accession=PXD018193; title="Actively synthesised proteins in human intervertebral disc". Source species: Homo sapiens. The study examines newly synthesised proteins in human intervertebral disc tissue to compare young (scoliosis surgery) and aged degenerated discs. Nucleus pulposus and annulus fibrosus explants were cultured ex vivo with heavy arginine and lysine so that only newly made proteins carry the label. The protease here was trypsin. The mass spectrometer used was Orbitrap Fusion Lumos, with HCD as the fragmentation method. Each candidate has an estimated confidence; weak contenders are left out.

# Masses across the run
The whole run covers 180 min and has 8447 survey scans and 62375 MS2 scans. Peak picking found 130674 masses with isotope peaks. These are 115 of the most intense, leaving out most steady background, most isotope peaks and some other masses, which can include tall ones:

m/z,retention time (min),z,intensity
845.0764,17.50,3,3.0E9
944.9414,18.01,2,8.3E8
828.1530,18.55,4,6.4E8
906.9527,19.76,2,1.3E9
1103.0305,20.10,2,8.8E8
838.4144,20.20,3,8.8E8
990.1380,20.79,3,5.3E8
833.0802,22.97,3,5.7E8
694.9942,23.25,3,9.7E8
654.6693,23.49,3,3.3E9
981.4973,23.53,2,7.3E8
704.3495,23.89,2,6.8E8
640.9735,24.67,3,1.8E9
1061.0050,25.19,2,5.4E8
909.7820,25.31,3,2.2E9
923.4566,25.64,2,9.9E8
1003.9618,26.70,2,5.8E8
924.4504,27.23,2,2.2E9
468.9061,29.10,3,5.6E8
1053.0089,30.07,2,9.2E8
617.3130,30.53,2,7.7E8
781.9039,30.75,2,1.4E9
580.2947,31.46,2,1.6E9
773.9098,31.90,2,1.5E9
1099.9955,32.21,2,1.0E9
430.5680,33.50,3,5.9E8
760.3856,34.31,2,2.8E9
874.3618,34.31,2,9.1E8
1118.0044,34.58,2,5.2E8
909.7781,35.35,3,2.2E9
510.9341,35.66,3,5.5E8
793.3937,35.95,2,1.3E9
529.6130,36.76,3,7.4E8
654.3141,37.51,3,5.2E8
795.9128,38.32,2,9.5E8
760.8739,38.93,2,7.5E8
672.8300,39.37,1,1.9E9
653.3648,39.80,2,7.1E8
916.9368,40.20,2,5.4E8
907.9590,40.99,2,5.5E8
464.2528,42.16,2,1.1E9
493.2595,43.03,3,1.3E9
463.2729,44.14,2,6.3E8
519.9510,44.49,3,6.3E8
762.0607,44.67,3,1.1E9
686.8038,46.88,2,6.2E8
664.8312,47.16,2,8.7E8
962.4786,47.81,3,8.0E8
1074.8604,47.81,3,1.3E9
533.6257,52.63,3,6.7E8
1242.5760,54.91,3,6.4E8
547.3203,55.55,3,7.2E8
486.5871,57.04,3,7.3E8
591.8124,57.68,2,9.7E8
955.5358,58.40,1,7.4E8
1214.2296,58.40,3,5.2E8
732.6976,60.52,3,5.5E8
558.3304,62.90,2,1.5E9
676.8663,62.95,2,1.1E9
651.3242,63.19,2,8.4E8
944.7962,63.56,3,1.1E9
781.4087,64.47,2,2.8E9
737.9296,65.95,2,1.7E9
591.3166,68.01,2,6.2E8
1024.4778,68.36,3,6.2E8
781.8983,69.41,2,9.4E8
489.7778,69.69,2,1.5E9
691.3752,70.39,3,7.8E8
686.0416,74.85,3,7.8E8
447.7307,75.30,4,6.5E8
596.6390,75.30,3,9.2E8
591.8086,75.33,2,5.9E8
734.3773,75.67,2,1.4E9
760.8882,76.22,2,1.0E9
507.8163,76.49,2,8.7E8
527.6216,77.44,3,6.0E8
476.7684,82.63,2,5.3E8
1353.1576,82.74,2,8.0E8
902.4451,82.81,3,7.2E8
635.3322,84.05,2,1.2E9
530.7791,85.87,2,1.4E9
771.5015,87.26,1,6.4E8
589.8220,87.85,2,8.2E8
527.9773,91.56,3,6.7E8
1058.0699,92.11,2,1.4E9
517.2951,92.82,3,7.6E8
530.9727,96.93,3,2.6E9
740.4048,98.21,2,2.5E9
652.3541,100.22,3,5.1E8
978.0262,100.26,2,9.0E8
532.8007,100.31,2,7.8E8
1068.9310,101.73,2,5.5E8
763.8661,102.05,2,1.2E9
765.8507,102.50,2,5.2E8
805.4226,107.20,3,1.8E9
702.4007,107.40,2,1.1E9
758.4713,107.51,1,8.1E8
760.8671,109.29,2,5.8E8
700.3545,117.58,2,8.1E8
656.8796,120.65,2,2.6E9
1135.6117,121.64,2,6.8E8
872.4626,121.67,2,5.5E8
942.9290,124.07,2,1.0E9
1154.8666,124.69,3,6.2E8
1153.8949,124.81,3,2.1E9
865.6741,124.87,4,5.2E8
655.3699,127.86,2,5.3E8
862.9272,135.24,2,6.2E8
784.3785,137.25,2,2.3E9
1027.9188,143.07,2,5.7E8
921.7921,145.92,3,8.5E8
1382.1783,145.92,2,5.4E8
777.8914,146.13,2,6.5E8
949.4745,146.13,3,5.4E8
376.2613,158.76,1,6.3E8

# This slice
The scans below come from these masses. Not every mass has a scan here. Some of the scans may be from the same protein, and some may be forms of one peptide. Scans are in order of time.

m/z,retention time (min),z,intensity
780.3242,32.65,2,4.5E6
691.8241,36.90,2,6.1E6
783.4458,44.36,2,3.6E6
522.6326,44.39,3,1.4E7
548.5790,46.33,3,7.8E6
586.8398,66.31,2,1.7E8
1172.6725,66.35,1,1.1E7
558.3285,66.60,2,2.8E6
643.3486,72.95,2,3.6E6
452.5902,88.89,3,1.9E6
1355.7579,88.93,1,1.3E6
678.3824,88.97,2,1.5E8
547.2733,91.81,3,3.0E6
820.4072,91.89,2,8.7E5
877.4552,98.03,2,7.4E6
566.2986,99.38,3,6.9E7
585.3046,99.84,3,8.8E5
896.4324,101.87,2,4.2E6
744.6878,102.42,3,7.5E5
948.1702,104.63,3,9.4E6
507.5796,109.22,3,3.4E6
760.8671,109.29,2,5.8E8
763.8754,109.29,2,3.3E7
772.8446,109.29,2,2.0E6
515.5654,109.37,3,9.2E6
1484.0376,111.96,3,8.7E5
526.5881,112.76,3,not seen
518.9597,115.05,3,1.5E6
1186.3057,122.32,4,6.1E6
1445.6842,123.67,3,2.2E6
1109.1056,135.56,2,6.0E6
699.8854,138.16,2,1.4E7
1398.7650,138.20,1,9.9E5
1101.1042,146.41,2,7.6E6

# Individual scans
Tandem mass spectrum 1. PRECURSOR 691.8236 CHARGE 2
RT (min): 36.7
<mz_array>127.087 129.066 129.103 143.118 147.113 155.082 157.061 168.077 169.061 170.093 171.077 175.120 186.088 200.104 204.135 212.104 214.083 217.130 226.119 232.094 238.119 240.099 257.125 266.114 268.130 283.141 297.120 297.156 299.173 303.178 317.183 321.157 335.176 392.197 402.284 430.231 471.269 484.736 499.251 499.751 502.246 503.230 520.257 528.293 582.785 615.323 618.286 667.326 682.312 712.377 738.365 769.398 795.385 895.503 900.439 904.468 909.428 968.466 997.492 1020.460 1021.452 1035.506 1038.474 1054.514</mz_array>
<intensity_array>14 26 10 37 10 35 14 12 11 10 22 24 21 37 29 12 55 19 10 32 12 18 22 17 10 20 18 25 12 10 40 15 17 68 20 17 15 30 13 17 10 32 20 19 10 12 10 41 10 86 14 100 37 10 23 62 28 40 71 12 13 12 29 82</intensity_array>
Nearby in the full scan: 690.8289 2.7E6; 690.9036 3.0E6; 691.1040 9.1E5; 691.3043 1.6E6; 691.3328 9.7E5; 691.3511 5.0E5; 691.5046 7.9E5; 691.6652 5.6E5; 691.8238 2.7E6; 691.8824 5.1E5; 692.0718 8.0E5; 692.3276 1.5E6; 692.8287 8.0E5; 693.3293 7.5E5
Top hit: SSGIENGAFQGM[+57.0215]K
Match probability: 0.75
Alternatives: something unlisted (0.25)
From: Decorin (DCN, P07585), if the peptide is right
Fragment assignments: y1 = 147.11, y2 = 335.18, y3 = 392.20, y4 = 520.26, y5 = 667.33, y6 = 738.37, y7 = 795.39, y8 = 909.43, y9 = 1038.47, b3 = 232.09, y1-H2O = 129.10, y4-H2O = 502.25, y4-NH3 = 503.23, y9-H2O = 1020.46, y9-NH3 = 1021.45, b2-H2O = 157.06, b3-H2O = 214.08

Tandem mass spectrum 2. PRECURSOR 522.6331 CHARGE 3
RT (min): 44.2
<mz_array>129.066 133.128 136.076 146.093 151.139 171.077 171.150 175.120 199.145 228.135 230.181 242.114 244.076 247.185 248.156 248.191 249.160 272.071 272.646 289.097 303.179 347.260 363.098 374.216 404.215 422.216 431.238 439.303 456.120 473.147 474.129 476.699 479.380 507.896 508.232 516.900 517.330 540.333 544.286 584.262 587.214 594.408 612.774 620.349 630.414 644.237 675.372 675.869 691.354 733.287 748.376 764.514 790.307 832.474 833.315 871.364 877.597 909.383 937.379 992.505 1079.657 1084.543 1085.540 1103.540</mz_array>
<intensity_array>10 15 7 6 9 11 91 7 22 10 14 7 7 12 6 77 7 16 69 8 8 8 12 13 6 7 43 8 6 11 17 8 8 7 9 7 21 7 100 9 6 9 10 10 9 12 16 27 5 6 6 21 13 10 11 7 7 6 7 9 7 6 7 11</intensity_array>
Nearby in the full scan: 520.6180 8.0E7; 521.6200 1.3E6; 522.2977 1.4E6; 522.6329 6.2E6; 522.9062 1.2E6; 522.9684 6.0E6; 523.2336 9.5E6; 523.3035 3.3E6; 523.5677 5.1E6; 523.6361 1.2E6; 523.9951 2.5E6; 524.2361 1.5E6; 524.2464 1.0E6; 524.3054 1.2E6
Top hit: VVQC[+57.0215]SDLGLDK[+4.0251]VPK[+4.0251]
Match probability: 0.99
From: Decorin (DCN, P07585)
Fragment assignments: y1 = 151.14, y2 = 248.19, y3 = 347.26, y4 = 479.38, y5 = 594.41, y7 = 764.51, y8 = 877.60, y8++ = 439.30, y10 = 1079.66, y10++ = 540.33, y11++ = 620.35, b2 = 199.15, y1-H2O = 133.13, y2-H2O = 230.18, y12-H2O++ = 675.37, y12-NH3++ = 675.87, a2 = 171.15, int(C[+57.0215]SD) = 363.10

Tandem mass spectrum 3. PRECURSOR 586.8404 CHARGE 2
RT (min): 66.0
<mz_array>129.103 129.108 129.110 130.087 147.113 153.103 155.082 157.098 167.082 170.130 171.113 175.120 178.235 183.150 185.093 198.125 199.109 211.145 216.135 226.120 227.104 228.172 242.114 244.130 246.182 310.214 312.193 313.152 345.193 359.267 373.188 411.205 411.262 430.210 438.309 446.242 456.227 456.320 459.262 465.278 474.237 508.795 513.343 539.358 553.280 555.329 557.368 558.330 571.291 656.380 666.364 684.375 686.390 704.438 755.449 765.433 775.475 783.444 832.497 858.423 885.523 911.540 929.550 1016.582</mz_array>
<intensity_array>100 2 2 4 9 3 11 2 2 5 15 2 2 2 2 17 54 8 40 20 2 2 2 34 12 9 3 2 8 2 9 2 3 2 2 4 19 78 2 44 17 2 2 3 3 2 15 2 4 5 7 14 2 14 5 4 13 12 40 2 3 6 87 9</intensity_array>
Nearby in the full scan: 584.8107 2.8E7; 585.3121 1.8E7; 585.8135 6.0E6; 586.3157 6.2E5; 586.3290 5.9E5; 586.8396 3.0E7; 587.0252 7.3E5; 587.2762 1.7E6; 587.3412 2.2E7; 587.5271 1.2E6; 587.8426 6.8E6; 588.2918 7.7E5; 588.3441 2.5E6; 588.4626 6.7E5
Top hit: [+57.0215]-VSPGAFTPLVK
Match probability: 0.85
Alternatives: something unlisted (0.15)
From: Decorin (DCN, P07585)
Fragment assignments: y1 = 147.11, y2 = 246.18, y3 = 359.27, y4 = 456.32, y5 = 557.37, y6 = 704.44, y7 = 775.48, y8 = 832.50, y9 = 929.55, y9++ = 465.28, y10 = 1016.58, y10++ = 508.80, b1 = 157.10, b2 = 244.13, y1-NH3 = 130.09, y2-H2O = 228.17, y4-H2O = 438.31, y5-H2O = 539.36, y9-H2O = 911.54, b2-H2O = 226.12, a1 = 129.10, a2 = 216.14, int(PG) = 155.08, int(SP-H2O) = 167.08, int(TP-CO) = 171.11, int(PL-CO) = 183.15, int(SP) = 185.09, int(TP) = 199.11, int(PL) = 211.15, int(SPG) = 242.11, int(PLV) = 310.21, int(TPL) = 312.19, int(SPGA) = 313.15, int(PGAF) = 373.19, int(TPLV) = 411.26, int(FTPL) = 459.26, int(PGAFT) = 474.24, int(PGAFTP) = 571.29

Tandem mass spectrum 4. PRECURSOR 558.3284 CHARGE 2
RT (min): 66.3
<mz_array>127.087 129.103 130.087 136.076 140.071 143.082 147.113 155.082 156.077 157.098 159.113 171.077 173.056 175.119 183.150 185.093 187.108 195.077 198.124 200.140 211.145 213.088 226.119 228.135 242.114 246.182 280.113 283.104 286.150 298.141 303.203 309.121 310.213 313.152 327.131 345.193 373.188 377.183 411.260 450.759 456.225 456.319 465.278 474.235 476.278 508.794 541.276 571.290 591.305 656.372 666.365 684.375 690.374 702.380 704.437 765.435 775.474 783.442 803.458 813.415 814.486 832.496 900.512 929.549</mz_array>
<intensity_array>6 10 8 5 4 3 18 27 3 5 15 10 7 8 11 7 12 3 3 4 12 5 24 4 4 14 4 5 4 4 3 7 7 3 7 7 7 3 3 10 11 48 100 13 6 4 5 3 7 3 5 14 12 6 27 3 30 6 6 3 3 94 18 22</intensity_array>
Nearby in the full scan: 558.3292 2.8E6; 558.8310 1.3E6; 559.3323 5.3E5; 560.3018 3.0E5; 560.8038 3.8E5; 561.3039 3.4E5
Against scan 3, this peptide measures about 57.02 Da lighter. The peaks in common include that scan's y2, y4, y6, y7, y8, y9, y9++ and y10++. Moved by the same mass: scan 3's b2 to 187.11.
Top hit: VSPGAFTPLVK
Match probability: 0.99
From: Decorin (DCN, P07585)
Fragment assignments: y1 = 147.11, y2 = 246.18, y4 = 456.32, y6 = 704.44, y7 = 775.47, y8 = 832.50, y9 = 929.55, y9++ = 465.28, y10++ = 508.79, b2 = 187.11, y1-H2O = 129.10, y1-NH3 = 130.09, y8-H2O = 814.49, b6-H2O = 541.28, a2 = 159.11, int(PG-CO) = 127.09, int(PG) = 155.08, int(SP-CO) = 157.10, int(PL-CO) = 183.15, int(SP) = 185.09, int(PL) = 211.15, int(PGA) = 226.12, int(SPG) = 242.11, int(PLV) = 310.21, int(SPGA) = 313.15, int(PGAF) = 373.19, int(GAFT) = 377.18, int(TPLV) = 411.26, int(PGAFT) = 474.24, int(PGAFTP) = 571.29

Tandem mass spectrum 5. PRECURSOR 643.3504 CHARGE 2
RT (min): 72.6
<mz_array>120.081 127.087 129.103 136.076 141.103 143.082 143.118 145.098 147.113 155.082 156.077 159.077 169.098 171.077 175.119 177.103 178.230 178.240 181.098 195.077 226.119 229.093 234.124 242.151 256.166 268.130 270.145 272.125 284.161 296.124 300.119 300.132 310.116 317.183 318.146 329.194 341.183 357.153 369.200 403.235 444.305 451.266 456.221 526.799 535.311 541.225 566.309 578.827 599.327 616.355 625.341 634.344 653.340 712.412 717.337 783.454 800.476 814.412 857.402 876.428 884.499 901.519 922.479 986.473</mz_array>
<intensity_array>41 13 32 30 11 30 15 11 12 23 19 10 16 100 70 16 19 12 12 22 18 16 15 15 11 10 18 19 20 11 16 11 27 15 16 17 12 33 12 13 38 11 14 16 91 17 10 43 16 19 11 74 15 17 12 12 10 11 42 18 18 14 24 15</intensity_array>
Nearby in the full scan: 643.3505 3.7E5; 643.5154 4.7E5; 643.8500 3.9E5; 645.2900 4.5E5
Top hit: ESPATALGDIRR
Match probability: 0.99
From: Cartilage intermediate layer protein 2 (CILP2, Q8IUL8)
Fragment assignments: y1 = 175.12, y3 = 444.31, y5 = 616.36, y7 = 800.48, y8 = 901.52, y8++ = 451.27, y10++ = 535.31, y11++ = 578.83, y5-NH3 = 599.33, y6-NH3 = 712.41, y7-NH3 = 783.45, y8-NH3 = 884.50, y10-NH3++ = 526.80, b3-H2O = 296.12, parent-H2O++ = 634.34, int(ALG) = 242.15, int(PAT) = 270.15, int(PATA) = 341.18

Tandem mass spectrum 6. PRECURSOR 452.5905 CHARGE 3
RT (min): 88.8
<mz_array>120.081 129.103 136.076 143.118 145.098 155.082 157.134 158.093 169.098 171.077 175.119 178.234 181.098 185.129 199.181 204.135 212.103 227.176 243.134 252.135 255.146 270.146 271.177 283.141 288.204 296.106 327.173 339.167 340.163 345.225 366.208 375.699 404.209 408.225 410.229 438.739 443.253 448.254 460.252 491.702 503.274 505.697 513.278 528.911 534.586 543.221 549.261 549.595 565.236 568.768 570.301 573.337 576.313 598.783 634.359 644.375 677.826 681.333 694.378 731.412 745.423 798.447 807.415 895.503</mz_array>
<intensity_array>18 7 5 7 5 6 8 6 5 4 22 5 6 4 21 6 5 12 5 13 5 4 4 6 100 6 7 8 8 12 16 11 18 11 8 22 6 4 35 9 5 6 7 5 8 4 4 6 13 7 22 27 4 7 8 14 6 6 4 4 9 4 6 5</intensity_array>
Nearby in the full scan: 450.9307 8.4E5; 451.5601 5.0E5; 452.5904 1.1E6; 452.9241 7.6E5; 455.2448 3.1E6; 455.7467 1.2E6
Top hit: LLESPATALGDIR
Match probability: 0.99
From: Cartilage intermediate layer protein 2 (CILP2, Q8IUL8)
Fragment assignments: y1 = 175.12, y2 = 288.20, y4 = 460.25, y5 = 573.34, y6 = 644.38, y7 = 745.42, b2 = 227.18, b4 = 443.25, y1-NH3 = 158.09, y2-NH3 = 271.18, y8-H2O = 798.45, y9-H2O = 895.50, y9-H2O++ = 448.25, b7-H2O = 694.38, a2 = 199.18, int(AL-CO) = 157.13, int(PA) = 169.10, int(AL) = 185.13, int(LE) = 243.13, int(PAT-H2O) = 252.14, int(PAT) = 270.15

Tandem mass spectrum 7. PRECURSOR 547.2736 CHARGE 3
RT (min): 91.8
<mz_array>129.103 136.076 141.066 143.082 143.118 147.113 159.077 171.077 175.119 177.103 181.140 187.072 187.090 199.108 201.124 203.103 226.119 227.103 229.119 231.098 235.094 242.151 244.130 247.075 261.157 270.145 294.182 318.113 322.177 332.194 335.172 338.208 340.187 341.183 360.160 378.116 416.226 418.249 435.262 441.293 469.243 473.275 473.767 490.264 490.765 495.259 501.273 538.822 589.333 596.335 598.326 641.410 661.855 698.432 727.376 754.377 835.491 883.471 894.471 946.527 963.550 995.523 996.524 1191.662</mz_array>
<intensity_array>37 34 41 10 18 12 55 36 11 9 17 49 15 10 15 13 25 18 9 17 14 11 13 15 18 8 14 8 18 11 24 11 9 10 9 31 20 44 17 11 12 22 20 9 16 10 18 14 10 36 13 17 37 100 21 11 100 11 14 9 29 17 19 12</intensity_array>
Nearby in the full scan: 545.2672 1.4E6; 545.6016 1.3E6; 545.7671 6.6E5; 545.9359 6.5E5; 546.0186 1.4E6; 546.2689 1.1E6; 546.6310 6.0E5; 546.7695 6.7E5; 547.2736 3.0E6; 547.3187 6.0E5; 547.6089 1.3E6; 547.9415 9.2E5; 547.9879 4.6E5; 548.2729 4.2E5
Top hit: GEMMDLQHGSLFLR[+6.0201]
Match probability: 0.99
From: L-lactate dehydrogenase A chain (LDHA, P00338)
Fragment assignments: y1 = 181.14, y3 = 441.29, y5 = 641.41, y6 = 698.43, y7 = 835.49, y7++ = 418.25, y8 = 963.55, y9++ = 538.82, y10 = 1191.66, y10++ = 596.34, y11++ = 661.86, y12++ = 727.38, b2 = 187.07, b3 = 318.11, y8-NH3 = 946.53, y8-H2O++ = 473.28, y8-NH3++ = 473.77, a2 = 159.08, int(SL) = 201.12, int(DL) = 229.12, int(LQ) = 242.15, int(MD) = 247.08, int(MDL) = 360.16, int(MMD) = 378.12

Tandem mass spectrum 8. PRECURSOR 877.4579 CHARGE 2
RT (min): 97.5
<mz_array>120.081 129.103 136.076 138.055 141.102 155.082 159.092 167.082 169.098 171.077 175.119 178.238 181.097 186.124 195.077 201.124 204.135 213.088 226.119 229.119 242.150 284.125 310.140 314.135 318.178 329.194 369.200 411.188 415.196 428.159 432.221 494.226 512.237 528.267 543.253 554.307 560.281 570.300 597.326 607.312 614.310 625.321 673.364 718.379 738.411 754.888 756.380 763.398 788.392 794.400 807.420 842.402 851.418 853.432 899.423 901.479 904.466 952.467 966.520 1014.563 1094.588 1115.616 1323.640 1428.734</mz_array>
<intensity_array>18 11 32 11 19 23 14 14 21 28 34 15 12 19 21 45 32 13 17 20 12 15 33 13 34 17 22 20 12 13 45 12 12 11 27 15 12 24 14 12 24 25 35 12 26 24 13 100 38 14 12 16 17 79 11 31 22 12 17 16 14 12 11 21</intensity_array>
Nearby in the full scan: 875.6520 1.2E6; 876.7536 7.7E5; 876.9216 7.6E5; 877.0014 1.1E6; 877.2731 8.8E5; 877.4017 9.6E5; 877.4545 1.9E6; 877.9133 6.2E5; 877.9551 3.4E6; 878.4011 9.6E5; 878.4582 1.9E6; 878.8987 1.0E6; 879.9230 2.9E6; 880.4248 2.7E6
Top hit: unidentified

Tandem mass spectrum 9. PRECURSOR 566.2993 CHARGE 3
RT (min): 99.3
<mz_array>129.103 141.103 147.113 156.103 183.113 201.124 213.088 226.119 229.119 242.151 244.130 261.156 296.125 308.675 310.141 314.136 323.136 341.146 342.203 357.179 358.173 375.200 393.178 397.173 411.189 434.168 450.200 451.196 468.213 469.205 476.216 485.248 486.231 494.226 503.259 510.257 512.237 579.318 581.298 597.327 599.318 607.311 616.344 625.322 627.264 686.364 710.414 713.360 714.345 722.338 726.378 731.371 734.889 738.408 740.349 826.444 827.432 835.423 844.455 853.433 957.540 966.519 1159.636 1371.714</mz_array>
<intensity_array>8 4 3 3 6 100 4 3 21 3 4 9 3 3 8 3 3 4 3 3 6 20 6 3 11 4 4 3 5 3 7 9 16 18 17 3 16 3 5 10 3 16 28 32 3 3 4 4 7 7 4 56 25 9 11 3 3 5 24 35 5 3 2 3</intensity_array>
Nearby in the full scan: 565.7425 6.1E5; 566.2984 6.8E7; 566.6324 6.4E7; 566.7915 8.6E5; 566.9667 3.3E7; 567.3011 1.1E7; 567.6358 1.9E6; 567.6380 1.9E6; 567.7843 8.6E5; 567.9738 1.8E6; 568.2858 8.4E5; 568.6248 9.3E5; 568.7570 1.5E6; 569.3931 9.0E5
Top hit: DLPPDTTLLDLQNNK
Match probability: 0.99
From: Decorin (DCN, P07585)
Fragment assignments: y1 = 147.11, y2 = 261.16, y3 = 375.20, y4 = 503.26, y5 = 616.34, y5++ = 308.68, y6 = 731.37, y7 = 844.46, y8 = 957.54, y10 = 1159.64, y12 = 1371.71, y12++ = 686.36, y13++ = 734.89, b2 = 229.12, b7 = 740.35, b8 = 853.43, b9 = 966.52, y1-H2O = 129.10, y2-NH3 = 244.13, y3-NH3 = 358.17, y4-H2O = 485.25, y4-NH3 = 486.23, y5-NH3 = 599.32, y6-H2O = 713.36, y6-NH3 = 714.35, y7-H2O = 826.44, y7-NH3 = 827.43, y13-NH3++ = 726.38, b7-H2O = 722.34, b8-H2O = 835.42, a2 = 201.12, int(PD) = 213.09, int(LQ) = 242.15, int(PDT-H2O) = 296.13, int(PPD) = 310.14, int(PDT) = 314.14, int(LLD) = 342.20, int(DLQ) = 357.18, int(PPDT) = 411.19, int(PPDTT) = 512.24, int(PPDTTL) = 625.32

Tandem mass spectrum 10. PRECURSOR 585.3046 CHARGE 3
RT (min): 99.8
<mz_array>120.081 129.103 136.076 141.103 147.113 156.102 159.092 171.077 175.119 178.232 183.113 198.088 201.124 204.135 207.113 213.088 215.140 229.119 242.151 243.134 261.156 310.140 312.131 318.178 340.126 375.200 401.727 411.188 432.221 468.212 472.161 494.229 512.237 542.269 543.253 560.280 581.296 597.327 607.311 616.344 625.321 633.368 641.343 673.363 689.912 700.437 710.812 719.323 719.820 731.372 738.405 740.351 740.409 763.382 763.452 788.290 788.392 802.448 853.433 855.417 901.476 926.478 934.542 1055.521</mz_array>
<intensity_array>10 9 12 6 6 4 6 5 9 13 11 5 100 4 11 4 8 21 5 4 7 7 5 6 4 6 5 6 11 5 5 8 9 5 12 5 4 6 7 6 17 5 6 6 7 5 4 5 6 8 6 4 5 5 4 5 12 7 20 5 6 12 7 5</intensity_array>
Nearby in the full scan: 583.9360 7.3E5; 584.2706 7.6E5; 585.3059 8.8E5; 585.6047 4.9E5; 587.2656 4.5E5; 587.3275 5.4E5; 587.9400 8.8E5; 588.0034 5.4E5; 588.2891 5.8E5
Top hit: unassigned

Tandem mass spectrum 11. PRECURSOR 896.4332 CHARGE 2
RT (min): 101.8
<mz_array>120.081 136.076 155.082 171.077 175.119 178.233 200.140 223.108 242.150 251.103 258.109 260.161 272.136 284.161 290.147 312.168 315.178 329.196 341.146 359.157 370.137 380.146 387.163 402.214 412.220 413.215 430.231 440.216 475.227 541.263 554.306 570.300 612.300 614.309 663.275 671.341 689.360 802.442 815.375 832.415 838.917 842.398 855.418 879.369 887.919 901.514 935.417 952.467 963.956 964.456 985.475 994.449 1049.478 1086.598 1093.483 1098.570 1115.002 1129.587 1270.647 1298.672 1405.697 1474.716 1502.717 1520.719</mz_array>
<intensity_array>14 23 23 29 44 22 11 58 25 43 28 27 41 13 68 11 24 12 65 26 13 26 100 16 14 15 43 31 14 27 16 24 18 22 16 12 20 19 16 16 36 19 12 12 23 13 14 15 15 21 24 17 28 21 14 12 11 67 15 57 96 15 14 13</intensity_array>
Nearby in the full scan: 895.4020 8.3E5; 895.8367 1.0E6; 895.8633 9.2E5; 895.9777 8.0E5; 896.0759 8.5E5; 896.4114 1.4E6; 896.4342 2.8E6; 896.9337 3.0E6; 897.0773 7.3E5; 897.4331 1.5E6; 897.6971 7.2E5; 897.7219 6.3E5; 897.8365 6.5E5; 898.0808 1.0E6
Top hit: DRDFEPSLGPVC[+57.0215]PFR
Match probability: 0.85
Alternatives: something unlisted (0.15)
From: Decorin (DCN, P07585)
Fragment assignments: y1 = 175.12, y7 = 832.42, y10 = 1129.59, y12 = 1405.70, y13 = 1520.72, y14++ = 838.92, b2 = 272.14, b3 = 387.16, b5 = 663.28, y3-NH3 = 402.21, y13-H2O = 1502.72, b3-NH3 = 370.14, parent-NH3++ = 887.92, immonium F = 120.08

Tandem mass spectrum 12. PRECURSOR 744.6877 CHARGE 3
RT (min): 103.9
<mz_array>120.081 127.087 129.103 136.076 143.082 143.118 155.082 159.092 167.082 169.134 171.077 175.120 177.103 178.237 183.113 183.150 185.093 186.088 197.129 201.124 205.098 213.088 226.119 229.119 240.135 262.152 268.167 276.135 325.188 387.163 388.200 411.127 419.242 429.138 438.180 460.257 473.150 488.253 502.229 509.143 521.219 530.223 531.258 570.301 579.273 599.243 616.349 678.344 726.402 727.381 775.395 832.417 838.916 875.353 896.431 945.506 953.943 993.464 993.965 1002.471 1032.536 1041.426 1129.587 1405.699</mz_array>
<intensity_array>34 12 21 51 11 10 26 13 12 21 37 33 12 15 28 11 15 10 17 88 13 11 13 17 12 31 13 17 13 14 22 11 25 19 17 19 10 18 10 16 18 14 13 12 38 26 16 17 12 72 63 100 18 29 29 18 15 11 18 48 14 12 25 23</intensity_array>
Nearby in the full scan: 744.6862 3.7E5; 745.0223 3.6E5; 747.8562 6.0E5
Against scan 11, this peptide measures about 440.19 Da heavier. Shared peaks include scan 11's y1, y7, y10, y12 and y14++.
Top hit: EVPDDRDFEPSLGPVC[+57.0215]PFR
Match probability: 0.99
From: Decorin (DCN, P07585)
Fragment assignments: y1 = 175.12, y3 = 419.24, y4 = 579.27, y5 = 678.34, y6 = 775.40, y6++ = 388.20, y7 = 832.42, y8 = 945.51, y9 = 1032.54, y10 = 1129.59, y12 = 1405.70, y14++ = 838.92, y15++ = 896.43, y16++ = 953.94, y17++ = 1002.47, b2 = 229.12, y17-H2O++ = 993.46, y17-NH3++ = 993.97, a2 = 201.12, int(GP-CO) = 127.09, int(GP) = 155.08, int(PS-H2O) = 167.08, int(VP-CO) = 169.13, int(PS) = 185.09, int(VP) = 197.13, int(PD) = 213.09, int(LGP) = 268.17, int(DDR) = 387.16, int(PDDRD) = 599.24, immonium F = 120.08

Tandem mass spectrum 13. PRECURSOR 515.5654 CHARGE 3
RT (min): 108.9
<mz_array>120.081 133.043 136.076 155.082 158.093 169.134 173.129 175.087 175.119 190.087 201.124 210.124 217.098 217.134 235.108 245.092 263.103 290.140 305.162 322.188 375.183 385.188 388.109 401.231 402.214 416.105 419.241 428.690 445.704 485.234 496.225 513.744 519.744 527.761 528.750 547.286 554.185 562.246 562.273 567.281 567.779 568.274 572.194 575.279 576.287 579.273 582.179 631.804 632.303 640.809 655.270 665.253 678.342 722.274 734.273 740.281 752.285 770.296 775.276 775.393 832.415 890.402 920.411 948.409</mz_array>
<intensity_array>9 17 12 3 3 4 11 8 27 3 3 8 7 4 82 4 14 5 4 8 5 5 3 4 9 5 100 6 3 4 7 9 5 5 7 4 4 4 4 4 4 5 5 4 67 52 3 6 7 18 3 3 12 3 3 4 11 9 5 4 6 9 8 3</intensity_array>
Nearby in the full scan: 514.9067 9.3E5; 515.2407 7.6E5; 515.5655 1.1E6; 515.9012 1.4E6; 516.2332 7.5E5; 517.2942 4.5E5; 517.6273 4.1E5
Against scan 11, the neutral mass is about 247.18 Da lighter. The peaks in common include that scan's y1 and y7. Moved by the same mass: that scan's b5 to 416.11 (b3 here).
Top hit: DFEPSLGPVC[+57.0215]PFR + an aluminium ion in place of three protons (+23.958 Da) (site open)
Match probability: 0.90
From: Decorin (DCN, P07585)
Fragment assignments: y1 = 175.12, y2 = 322.19, y3 = 419.24, y3++ = 210.12, y4 = 579.27, y4++ = 290.14, y5 = 678.34, y6 = 775.39, y7 = 832.42, b2 = 263.10, b3 = 416.11, b7 = 770.30, y1-NH3 = 158.09, y2-NH3 = 305.16, y3-H2O = 401.23, y3-NH3 = 402.21, y4-NH3 = 562.25, b2-H2O = 245.09, b5-H2O = 582.18, b7-H2O = 752.29, b9-H2O = 948.41, a2 = 235.11, a3 = 388.11, int(GP) = 155.08, int(SL-CO) = 173.13, int(SL) = 201.12, immonium F = 120.08, immonium C(cam) = 133.04

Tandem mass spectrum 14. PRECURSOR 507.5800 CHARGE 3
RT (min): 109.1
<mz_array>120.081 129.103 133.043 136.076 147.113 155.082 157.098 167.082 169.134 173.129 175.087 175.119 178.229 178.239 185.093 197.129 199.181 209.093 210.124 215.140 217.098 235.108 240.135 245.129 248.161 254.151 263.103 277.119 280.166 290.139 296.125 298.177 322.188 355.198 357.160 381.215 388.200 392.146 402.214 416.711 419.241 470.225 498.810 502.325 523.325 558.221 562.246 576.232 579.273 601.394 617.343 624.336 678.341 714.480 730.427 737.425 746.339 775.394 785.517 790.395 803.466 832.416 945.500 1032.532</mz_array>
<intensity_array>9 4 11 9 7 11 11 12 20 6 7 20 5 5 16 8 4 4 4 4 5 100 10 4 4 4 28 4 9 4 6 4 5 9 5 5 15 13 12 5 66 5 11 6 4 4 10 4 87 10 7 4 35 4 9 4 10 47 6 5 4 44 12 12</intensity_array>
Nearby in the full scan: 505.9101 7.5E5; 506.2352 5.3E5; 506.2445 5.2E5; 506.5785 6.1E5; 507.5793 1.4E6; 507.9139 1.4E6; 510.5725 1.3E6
Against scan 13, this peptide measures about 23.96 Da lighter. Shared peaks include scan 13's y2, y3, y3++, y4, y4++, y5, y6 and y7. Moved by the same mass: scan 13's b3 to 392.15, b7 to 746.34.
Top hit: DFEPSLGPVC[+57.0215]PFR
Match probability: 0.99
From: Decorin (DCN, P07585)
Fragment assignments: y1 = 175.12, y2 = 322.19, y3 = 419.24, y3++ = 210.12, y4 = 579.27, y4++ = 290.14, y5 = 678.34, y6 = 775.39, y6++ = 388.20, y7 = 832.42, y7++ = 416.71, y8 = 945.50, y9 = 1032.53, b2 = 263.10, b3 = 392.15, b5 = 576.23, b7 = 746.34, y3-NH3 = 402.21, y4-NH3 = 562.25, b5-H2O = 558.22, a2 = 235.11, int(GP) = 155.08, int(PS-CO) = 157.10, int(PS-H2O) = 167.08, int(PV-CO) = 169.13, int(PS) = 185.09, int(PV) = 197.13, int(PF) = 245.13, int(GPV) = 254.15, int(FE) = 277.12, int(PSL-H2O) = 280.17, int(PSL) = 298.18, int(PSLG) = 355.20, int(PVC[+57.0215]) = 357.16, immonium F = 120.08, immonium C(cam) = 133.04

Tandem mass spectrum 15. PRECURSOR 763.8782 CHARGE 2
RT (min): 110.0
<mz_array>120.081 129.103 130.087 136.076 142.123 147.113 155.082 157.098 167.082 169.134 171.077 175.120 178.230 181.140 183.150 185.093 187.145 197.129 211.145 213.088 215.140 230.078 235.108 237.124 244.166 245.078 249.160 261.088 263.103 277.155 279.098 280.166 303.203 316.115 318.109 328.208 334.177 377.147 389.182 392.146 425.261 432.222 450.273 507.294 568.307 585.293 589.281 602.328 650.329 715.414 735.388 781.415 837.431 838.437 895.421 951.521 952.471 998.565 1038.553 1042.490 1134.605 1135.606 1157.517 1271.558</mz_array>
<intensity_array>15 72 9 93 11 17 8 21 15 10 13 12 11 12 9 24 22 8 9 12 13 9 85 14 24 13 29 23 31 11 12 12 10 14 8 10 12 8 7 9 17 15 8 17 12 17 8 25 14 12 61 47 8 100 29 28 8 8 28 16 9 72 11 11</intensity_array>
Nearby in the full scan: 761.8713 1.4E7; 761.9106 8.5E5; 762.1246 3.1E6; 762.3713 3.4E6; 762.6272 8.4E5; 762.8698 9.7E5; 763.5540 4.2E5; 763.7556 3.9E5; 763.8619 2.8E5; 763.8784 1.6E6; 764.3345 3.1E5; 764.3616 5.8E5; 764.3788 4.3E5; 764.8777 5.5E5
Against scan 14, this peptide measures about 6.02 Da heavier. Recurring here: that scan's b2 and b3. Moved by the same mass: that scan's y1 to 181.14, y2 to 328.21, y3 to 425.26, y4 to 585.29, y6 to 781.42.
Top hit: DFEPSLGPVC[+57.0215]PFR[+6.0201]
Match probability: 0.99
From: Decorin (DCN, P07585)
Fragment assignments: y1 = 181.14, y2 = 328.21, y3 = 425.26, y4 = 585.29, y6 = 781.42, y7 = 838.44, y8 = 951.52, y9 = 1038.55, y10 = 1135.61, y10++ = 568.31, b2 = 263.10, b3 = 392.15, a2 = 235.11, immonium F = 120.08

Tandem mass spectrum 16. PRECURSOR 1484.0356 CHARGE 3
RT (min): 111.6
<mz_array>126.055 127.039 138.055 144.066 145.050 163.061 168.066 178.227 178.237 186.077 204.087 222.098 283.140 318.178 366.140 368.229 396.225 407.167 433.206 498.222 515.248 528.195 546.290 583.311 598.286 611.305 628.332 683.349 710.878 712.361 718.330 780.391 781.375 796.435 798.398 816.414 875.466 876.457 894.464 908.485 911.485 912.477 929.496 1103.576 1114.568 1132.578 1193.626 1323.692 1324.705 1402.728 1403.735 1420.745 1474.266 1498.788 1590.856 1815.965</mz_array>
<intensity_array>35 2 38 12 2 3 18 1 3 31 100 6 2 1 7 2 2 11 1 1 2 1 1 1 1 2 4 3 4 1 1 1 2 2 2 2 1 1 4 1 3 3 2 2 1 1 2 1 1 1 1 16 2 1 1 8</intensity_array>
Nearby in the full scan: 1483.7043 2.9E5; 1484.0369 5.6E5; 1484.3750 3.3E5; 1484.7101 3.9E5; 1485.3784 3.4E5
Top hit: no peptide assigned

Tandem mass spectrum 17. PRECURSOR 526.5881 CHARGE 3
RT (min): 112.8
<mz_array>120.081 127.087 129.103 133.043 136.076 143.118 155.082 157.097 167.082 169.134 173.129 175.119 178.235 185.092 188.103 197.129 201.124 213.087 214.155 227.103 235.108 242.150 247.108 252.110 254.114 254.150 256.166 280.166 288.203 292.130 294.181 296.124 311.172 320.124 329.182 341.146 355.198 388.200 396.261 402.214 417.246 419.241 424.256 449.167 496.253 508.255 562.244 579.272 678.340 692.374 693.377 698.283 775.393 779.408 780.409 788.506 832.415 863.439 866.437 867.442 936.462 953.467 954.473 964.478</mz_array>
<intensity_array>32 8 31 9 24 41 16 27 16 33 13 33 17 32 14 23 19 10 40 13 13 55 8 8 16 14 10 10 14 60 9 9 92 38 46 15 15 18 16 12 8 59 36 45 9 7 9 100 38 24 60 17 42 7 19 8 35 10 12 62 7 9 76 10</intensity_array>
Compared with scan 14, this peptide measures about 57.02 Da heavier. The peaks in common include that scan's y1, y3, y4, y5, y6, y6++ and y7. Shifted by that mass: that scan's b2 to 320.12, b3 to 449.17.
Top hit: [+57.0215]-DFEPSLGPVC[+57.0215]PFR
Match probability: 0.70
Alternatives: something unlisted (0.30)
From: Decorin (DCN, P07585), if the peptide is right
Fragment assignments: y1 = 175.12, y3 = 419.24, y4 = 579.27, y5 = 678.34, y6 = 775.39, y6++ = 388.20, y7 = 832.42, b2 = 320.12, b3 = 449.17, y3-NH3 = 402.21, y4-NH3 = 562.24, y9-NH3++ = 508.26, a2 = 292.13, int(GPV) = 254.15, int(PSLG) = 355.20, immonium F = 120.08, immonium C(cam) = 133.04

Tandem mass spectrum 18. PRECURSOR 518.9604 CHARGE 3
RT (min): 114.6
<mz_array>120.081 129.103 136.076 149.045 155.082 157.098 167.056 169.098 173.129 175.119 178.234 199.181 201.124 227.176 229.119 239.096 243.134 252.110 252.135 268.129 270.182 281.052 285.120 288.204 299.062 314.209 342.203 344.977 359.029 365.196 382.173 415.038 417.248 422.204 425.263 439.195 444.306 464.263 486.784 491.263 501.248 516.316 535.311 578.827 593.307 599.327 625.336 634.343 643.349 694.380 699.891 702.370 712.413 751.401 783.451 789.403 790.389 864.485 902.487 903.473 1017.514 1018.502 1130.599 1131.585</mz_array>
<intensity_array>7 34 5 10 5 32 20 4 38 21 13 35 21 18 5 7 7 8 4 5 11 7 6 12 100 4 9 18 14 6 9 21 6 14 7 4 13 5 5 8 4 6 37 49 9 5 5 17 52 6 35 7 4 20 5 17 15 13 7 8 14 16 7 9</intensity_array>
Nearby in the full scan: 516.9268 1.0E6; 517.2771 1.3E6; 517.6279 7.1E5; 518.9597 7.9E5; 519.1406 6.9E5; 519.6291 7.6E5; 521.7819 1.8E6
Against scan 5, this peptide measures about 269.17 Da heavier. The peaks in common include that scan's y1, y3, y10++ and y11++.
Top hit: [+43.0058]-LLESPATALGDIRR
Match probability: 0.85
Alternatives: something unlisted (0.15)
From: Cartilage intermediate layer protein 2 (CILP2, Q8IUL8)
Fragment assignments: y1 = 175.12, y3 = 444.31, y9++ = 486.78, y10++ = 535.31, y11++ = 578.83, y12++ = 643.35, y13++ = 699.89, b1 = 157.10, b2 = 270.18, y5-NH3 = 599.33, y6-NH3 = 712.41, y7-NH3 = 783.45, y12-H2O++ = 634.34, a1 = 129.10

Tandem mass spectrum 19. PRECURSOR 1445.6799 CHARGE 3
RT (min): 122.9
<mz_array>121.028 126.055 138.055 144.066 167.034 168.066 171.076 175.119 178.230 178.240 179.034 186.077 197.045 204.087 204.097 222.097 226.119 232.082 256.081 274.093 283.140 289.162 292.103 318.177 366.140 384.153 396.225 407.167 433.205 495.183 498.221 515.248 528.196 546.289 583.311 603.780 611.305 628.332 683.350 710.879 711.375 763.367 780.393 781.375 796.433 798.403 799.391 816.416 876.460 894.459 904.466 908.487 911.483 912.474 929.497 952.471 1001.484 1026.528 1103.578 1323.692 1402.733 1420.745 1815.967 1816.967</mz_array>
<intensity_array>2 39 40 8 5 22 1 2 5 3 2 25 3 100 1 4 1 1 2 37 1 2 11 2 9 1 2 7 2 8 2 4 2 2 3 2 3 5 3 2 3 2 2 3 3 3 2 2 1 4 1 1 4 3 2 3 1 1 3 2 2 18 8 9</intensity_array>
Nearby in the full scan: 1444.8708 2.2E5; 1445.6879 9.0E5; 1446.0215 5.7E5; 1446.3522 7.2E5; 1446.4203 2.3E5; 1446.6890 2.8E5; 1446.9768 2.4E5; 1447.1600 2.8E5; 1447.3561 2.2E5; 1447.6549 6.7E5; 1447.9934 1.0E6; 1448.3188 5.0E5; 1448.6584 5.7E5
Top hit: unknown

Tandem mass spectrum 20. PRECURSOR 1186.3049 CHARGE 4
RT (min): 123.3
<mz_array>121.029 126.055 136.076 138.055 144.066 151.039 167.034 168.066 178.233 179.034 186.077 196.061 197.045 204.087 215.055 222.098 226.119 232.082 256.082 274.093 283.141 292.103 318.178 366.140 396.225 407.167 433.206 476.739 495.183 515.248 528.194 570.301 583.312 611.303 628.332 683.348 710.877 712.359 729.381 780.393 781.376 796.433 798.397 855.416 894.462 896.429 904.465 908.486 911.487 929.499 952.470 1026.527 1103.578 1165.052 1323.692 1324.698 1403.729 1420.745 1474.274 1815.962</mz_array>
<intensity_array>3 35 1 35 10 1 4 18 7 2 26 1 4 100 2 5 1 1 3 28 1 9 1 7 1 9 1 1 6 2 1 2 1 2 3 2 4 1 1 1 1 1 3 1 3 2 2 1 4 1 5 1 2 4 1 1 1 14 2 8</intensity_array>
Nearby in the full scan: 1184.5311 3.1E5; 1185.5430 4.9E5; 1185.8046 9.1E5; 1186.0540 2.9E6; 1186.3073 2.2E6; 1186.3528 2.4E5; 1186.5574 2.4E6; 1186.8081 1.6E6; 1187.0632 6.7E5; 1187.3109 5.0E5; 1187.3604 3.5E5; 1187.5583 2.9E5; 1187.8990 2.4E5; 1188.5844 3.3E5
Top hit: unidentified

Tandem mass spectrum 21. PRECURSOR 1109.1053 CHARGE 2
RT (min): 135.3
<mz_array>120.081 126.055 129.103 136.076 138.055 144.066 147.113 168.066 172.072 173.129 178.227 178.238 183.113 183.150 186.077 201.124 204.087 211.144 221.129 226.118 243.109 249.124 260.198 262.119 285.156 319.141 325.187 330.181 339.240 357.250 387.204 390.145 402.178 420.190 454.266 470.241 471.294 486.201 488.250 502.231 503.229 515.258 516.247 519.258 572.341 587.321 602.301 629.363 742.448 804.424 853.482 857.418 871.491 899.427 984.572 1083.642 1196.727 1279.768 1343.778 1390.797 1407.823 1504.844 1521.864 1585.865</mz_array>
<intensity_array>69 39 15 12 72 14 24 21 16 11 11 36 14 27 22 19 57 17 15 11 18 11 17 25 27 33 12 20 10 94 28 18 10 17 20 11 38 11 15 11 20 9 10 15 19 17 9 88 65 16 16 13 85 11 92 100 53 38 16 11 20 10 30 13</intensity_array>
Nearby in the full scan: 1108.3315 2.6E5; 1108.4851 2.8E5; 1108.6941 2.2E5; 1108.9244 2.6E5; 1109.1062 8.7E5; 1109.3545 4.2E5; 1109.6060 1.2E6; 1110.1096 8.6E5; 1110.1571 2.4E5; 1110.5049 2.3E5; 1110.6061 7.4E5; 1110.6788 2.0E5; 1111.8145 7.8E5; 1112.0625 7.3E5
Top hit: VTFNGLNQM[+15.9949]IVIELGTNPLK
Match probability: 0.99
From: Decorin (DCN, P07585)
Fragment assignments: y1 = 147.11, y2 = 260.20, y3 = 357.25, y4 = 471.29, y5 = 572.34, y6 = 629.36, y7 = 742.45, y8 = 871.49, y9 = 984.57, y10 = 1083.64, y11 = 1196.73, y14 = 1585.87, b2 = 201.12, b5 = 519.26, y1-H2O = 129.10, y3-H2O = 339.24, y4-NH3 = 454.27, y8-H2O = 853.48, y12-CH4SO = 1279.77, y13-CH4SO = 1407.82, y14-CH4SO = 1521.86, b2-H2O = 183.11, b3-H2O = 330.18, b5-NH3 = 502.23, b8-NH3 = 857.42, a2 = 173.13, int(NG) = 172.07, int(PL-CO) = 183.15, int(PL) = 211.14, int(TF-CO) = 221.13, int(NQ) = 243.11, int(TF) = 249.12, int(FN) = 262.12, int(NGL) = 285.16, int(FNG) = 319.14, int(NPL) = 325.19, int(NQM[+15.9949]) = 390.15, int(TFNG) = 420.19, int(LNQM[+15.9949]) = 503.23, immonium F = 120.08

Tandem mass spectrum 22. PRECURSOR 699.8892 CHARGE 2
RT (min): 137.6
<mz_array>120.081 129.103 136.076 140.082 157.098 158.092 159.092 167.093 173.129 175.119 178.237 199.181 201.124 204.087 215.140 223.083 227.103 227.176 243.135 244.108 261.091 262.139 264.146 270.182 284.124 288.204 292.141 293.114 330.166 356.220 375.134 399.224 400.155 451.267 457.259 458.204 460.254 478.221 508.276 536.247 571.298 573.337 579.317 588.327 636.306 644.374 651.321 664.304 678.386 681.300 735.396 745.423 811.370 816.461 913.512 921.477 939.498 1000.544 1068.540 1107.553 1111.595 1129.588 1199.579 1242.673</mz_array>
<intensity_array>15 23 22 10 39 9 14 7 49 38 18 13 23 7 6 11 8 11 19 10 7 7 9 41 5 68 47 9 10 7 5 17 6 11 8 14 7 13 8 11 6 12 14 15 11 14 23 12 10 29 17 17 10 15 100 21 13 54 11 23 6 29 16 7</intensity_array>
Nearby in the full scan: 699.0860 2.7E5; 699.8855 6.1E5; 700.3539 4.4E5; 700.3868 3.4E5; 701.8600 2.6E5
Against scan 6, the neutral mass is about 43.01 Da heavier. Recurring here: scan 6's y1, y2, y4, y5, y6 and y7.
Top hit: [+43.0058]-LLESPATALGDIR
Match probability: 0.85
Alternatives: something unlisted (0.15)
From: Cartilage intermediate layer protein 2 (CILP2, Q8IUL8)
Fragment assignments: y1 = 175.12, y2 = 288.20, y4 = 460.25, y5 = 573.34, y6 = 644.37, y7 = 745.42, y8 = 816.46, y9 = 913.51, y9++ = 457.26, y10 = 1000.54, y11 = 1129.59, y12 = 1242.67, b1 = 157.10, b2 = 270.18, b3 = 399.22, y1-NH3 = 158.09, a1 = 129.10, int(LE-CO) = 215.14, int(LE) = 243.14, int(LES) = 330.17

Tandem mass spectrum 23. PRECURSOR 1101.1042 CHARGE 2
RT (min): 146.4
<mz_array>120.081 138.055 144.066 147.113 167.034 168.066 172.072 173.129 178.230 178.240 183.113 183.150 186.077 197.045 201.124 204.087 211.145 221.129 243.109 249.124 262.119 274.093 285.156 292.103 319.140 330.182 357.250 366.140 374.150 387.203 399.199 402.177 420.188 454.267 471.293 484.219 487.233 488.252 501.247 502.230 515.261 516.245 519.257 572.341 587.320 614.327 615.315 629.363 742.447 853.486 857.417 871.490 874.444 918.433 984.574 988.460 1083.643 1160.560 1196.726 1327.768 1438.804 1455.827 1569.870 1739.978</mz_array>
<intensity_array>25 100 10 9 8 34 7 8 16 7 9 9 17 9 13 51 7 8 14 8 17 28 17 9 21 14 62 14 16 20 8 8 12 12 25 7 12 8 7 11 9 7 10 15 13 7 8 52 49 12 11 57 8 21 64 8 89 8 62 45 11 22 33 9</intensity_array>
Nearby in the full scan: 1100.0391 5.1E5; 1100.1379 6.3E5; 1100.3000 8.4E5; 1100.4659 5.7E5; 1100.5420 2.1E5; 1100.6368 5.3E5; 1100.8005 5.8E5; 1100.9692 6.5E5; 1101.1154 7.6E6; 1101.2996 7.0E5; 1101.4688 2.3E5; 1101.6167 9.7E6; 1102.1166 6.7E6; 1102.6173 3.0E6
Against scan 21, the neutral mass is about 16.00 Da lighter. Recurring here: that scan's y4, y5, y6, y7, y8, y9, y10 and y11. Moved by the same mass: scan 21's y14 to 1569.87.
Top hit: VTFNGLNQMIVIELGTNPLK
Match probability: 0.99
From: Decorin (DCN, P07585)
Fragment assignments: y1 = 147.11, y3 = 357.25, y4 = 471.29, y5 = 572.34, y6 = 629.36, y7 = 742.45, y8 = 871.49, y9 = 984.57, y10 = 1083.64, y11 = 1196.73, y12 = 1327.77, y13 = 1455.83, y14 = 1569.87, y16 = 1739.98, b2 = 201.12, b5 = 519.26, b8 = 874.44, y4-NH3 = 454.27, y8-H2O = 853.49, y13-NH3 = 1438.80, b2-H2O = 183.11, b3-H2O = 330.18, b5-H2O = 501.25, b5-NH3 = 502.23, b6-H2O = 614.33, b6-NH3 = 615.32, b8-NH3 = 857.42, b9-NH3 = 988.46, a2 = 173.13, int(NG) = 172.07, int(PL-CO) = 183.15, int(PL) = 211.15, int(TF-CO) = 221.13, int(NQ) = 243.11, int(TF) = 249.12, int(FN) = 262.12, int(NGL) = 285.16, int(FNG) = 319.14, int(NQM) = 374.15, int(NGLN) = 399.20, int(TFNG) = 420.19, int(LNQM) = 487.23, immonium F = 120.08

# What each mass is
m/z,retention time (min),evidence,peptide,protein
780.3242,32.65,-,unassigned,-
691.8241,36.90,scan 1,SSGIENGAFQGM[+57.0215]K (uncertain),"DCN, if the peptide is right"
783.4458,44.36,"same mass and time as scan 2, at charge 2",VVQC[+57.0215]SDLGLDK[+4.0251]VPK[+4.0251],DCN
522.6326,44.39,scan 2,VVQC[+57.0215]SDLGLDK[+4.0251]VPK[+4.0251],DCN
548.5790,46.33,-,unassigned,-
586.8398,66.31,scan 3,[+57.0215]-VSPGAFTPLVK,DCN
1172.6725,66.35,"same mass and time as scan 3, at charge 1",[+57.0215]-VSPGAFTPLVK,DCN
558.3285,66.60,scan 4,VSPGAFTPLVK,DCN
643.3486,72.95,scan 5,ESPATALGDIRR,CILP2
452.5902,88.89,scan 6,LLESPATALGDIR,CILP2
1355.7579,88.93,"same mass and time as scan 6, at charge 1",LLESPATALGDIR,CILP2
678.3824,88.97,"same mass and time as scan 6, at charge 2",LLESPATALGDIR,CILP2
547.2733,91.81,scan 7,GEMMDLQHGSLFLR[+6.0201],LDHA
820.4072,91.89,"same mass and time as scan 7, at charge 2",GEMMDLQHGSLFLR[+6.0201],LDHA
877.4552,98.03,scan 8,unassigned,-
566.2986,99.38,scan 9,DLPPDTTLLDLQNNK,DCN
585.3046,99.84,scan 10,unassigned,-
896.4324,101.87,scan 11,DRDFEPSLGPVC[+57.0215]PFR,DCN
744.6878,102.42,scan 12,EVPDDRDFEPSLGPVC[+57.0215]PFR,DCN
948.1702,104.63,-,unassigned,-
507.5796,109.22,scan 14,DFEPSLGPVC[+57.0215]PFR,DCN
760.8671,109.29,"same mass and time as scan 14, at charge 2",DFEPSLGPVC[+57.0215]PFR,DCN
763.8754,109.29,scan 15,DFEPSLGPVC[+57.0215]PFR[+6.0201],DCN
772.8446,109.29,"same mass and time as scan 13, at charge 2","DFEPSLGPVC[+57.0215]PFR plus an aluminium ion in place of three protons (+23.958 Da), site not determined",DCN
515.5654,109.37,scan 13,"DFEPSLGPVC[+57.0215]PFR, carrying an aluminium ion in place of three protons (+23.958 Da) at an undetermined site",DCN
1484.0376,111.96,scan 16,unassigned,-
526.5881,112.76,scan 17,[+57.0215]-DFEPSLGPVC[+57.0215]PFR (uncertain),"DCN, if the peptide is right"
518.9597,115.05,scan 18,[+43.0058]-LLESPATALGDIRR,CILP2
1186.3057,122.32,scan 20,unassigned,-
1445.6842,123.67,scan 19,unassigned,-
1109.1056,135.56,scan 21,VTFNGLNQM[+15.9949]IVIELGTNPLK,DCN
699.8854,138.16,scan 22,[+43.0058]-LLESPATALGDIR,CILP2
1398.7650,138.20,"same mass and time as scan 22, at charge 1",[+43.0058]-LLESPATALGDIR,CILP2
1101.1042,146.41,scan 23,VTFNGLNQMIVIELGTNPLK,DCN

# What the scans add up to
- Scans 2, 3, 4, 9, 11, 12, 13, 14, 15, 21 and 23: 7 peptides of Decorin (DCN, P07585). These scans cover residues 39-57, 64-92, 120-130 and 168-187 of its 359 residues. Scans 1 and 17 may belong here too.
- Scans 5, 6, 18 and 22: 3 peptides of Cartilage intermediate layer protein 2 (CILP2, Q8IUL8). These scans cover residues 1118-1131 of its 1156 residues.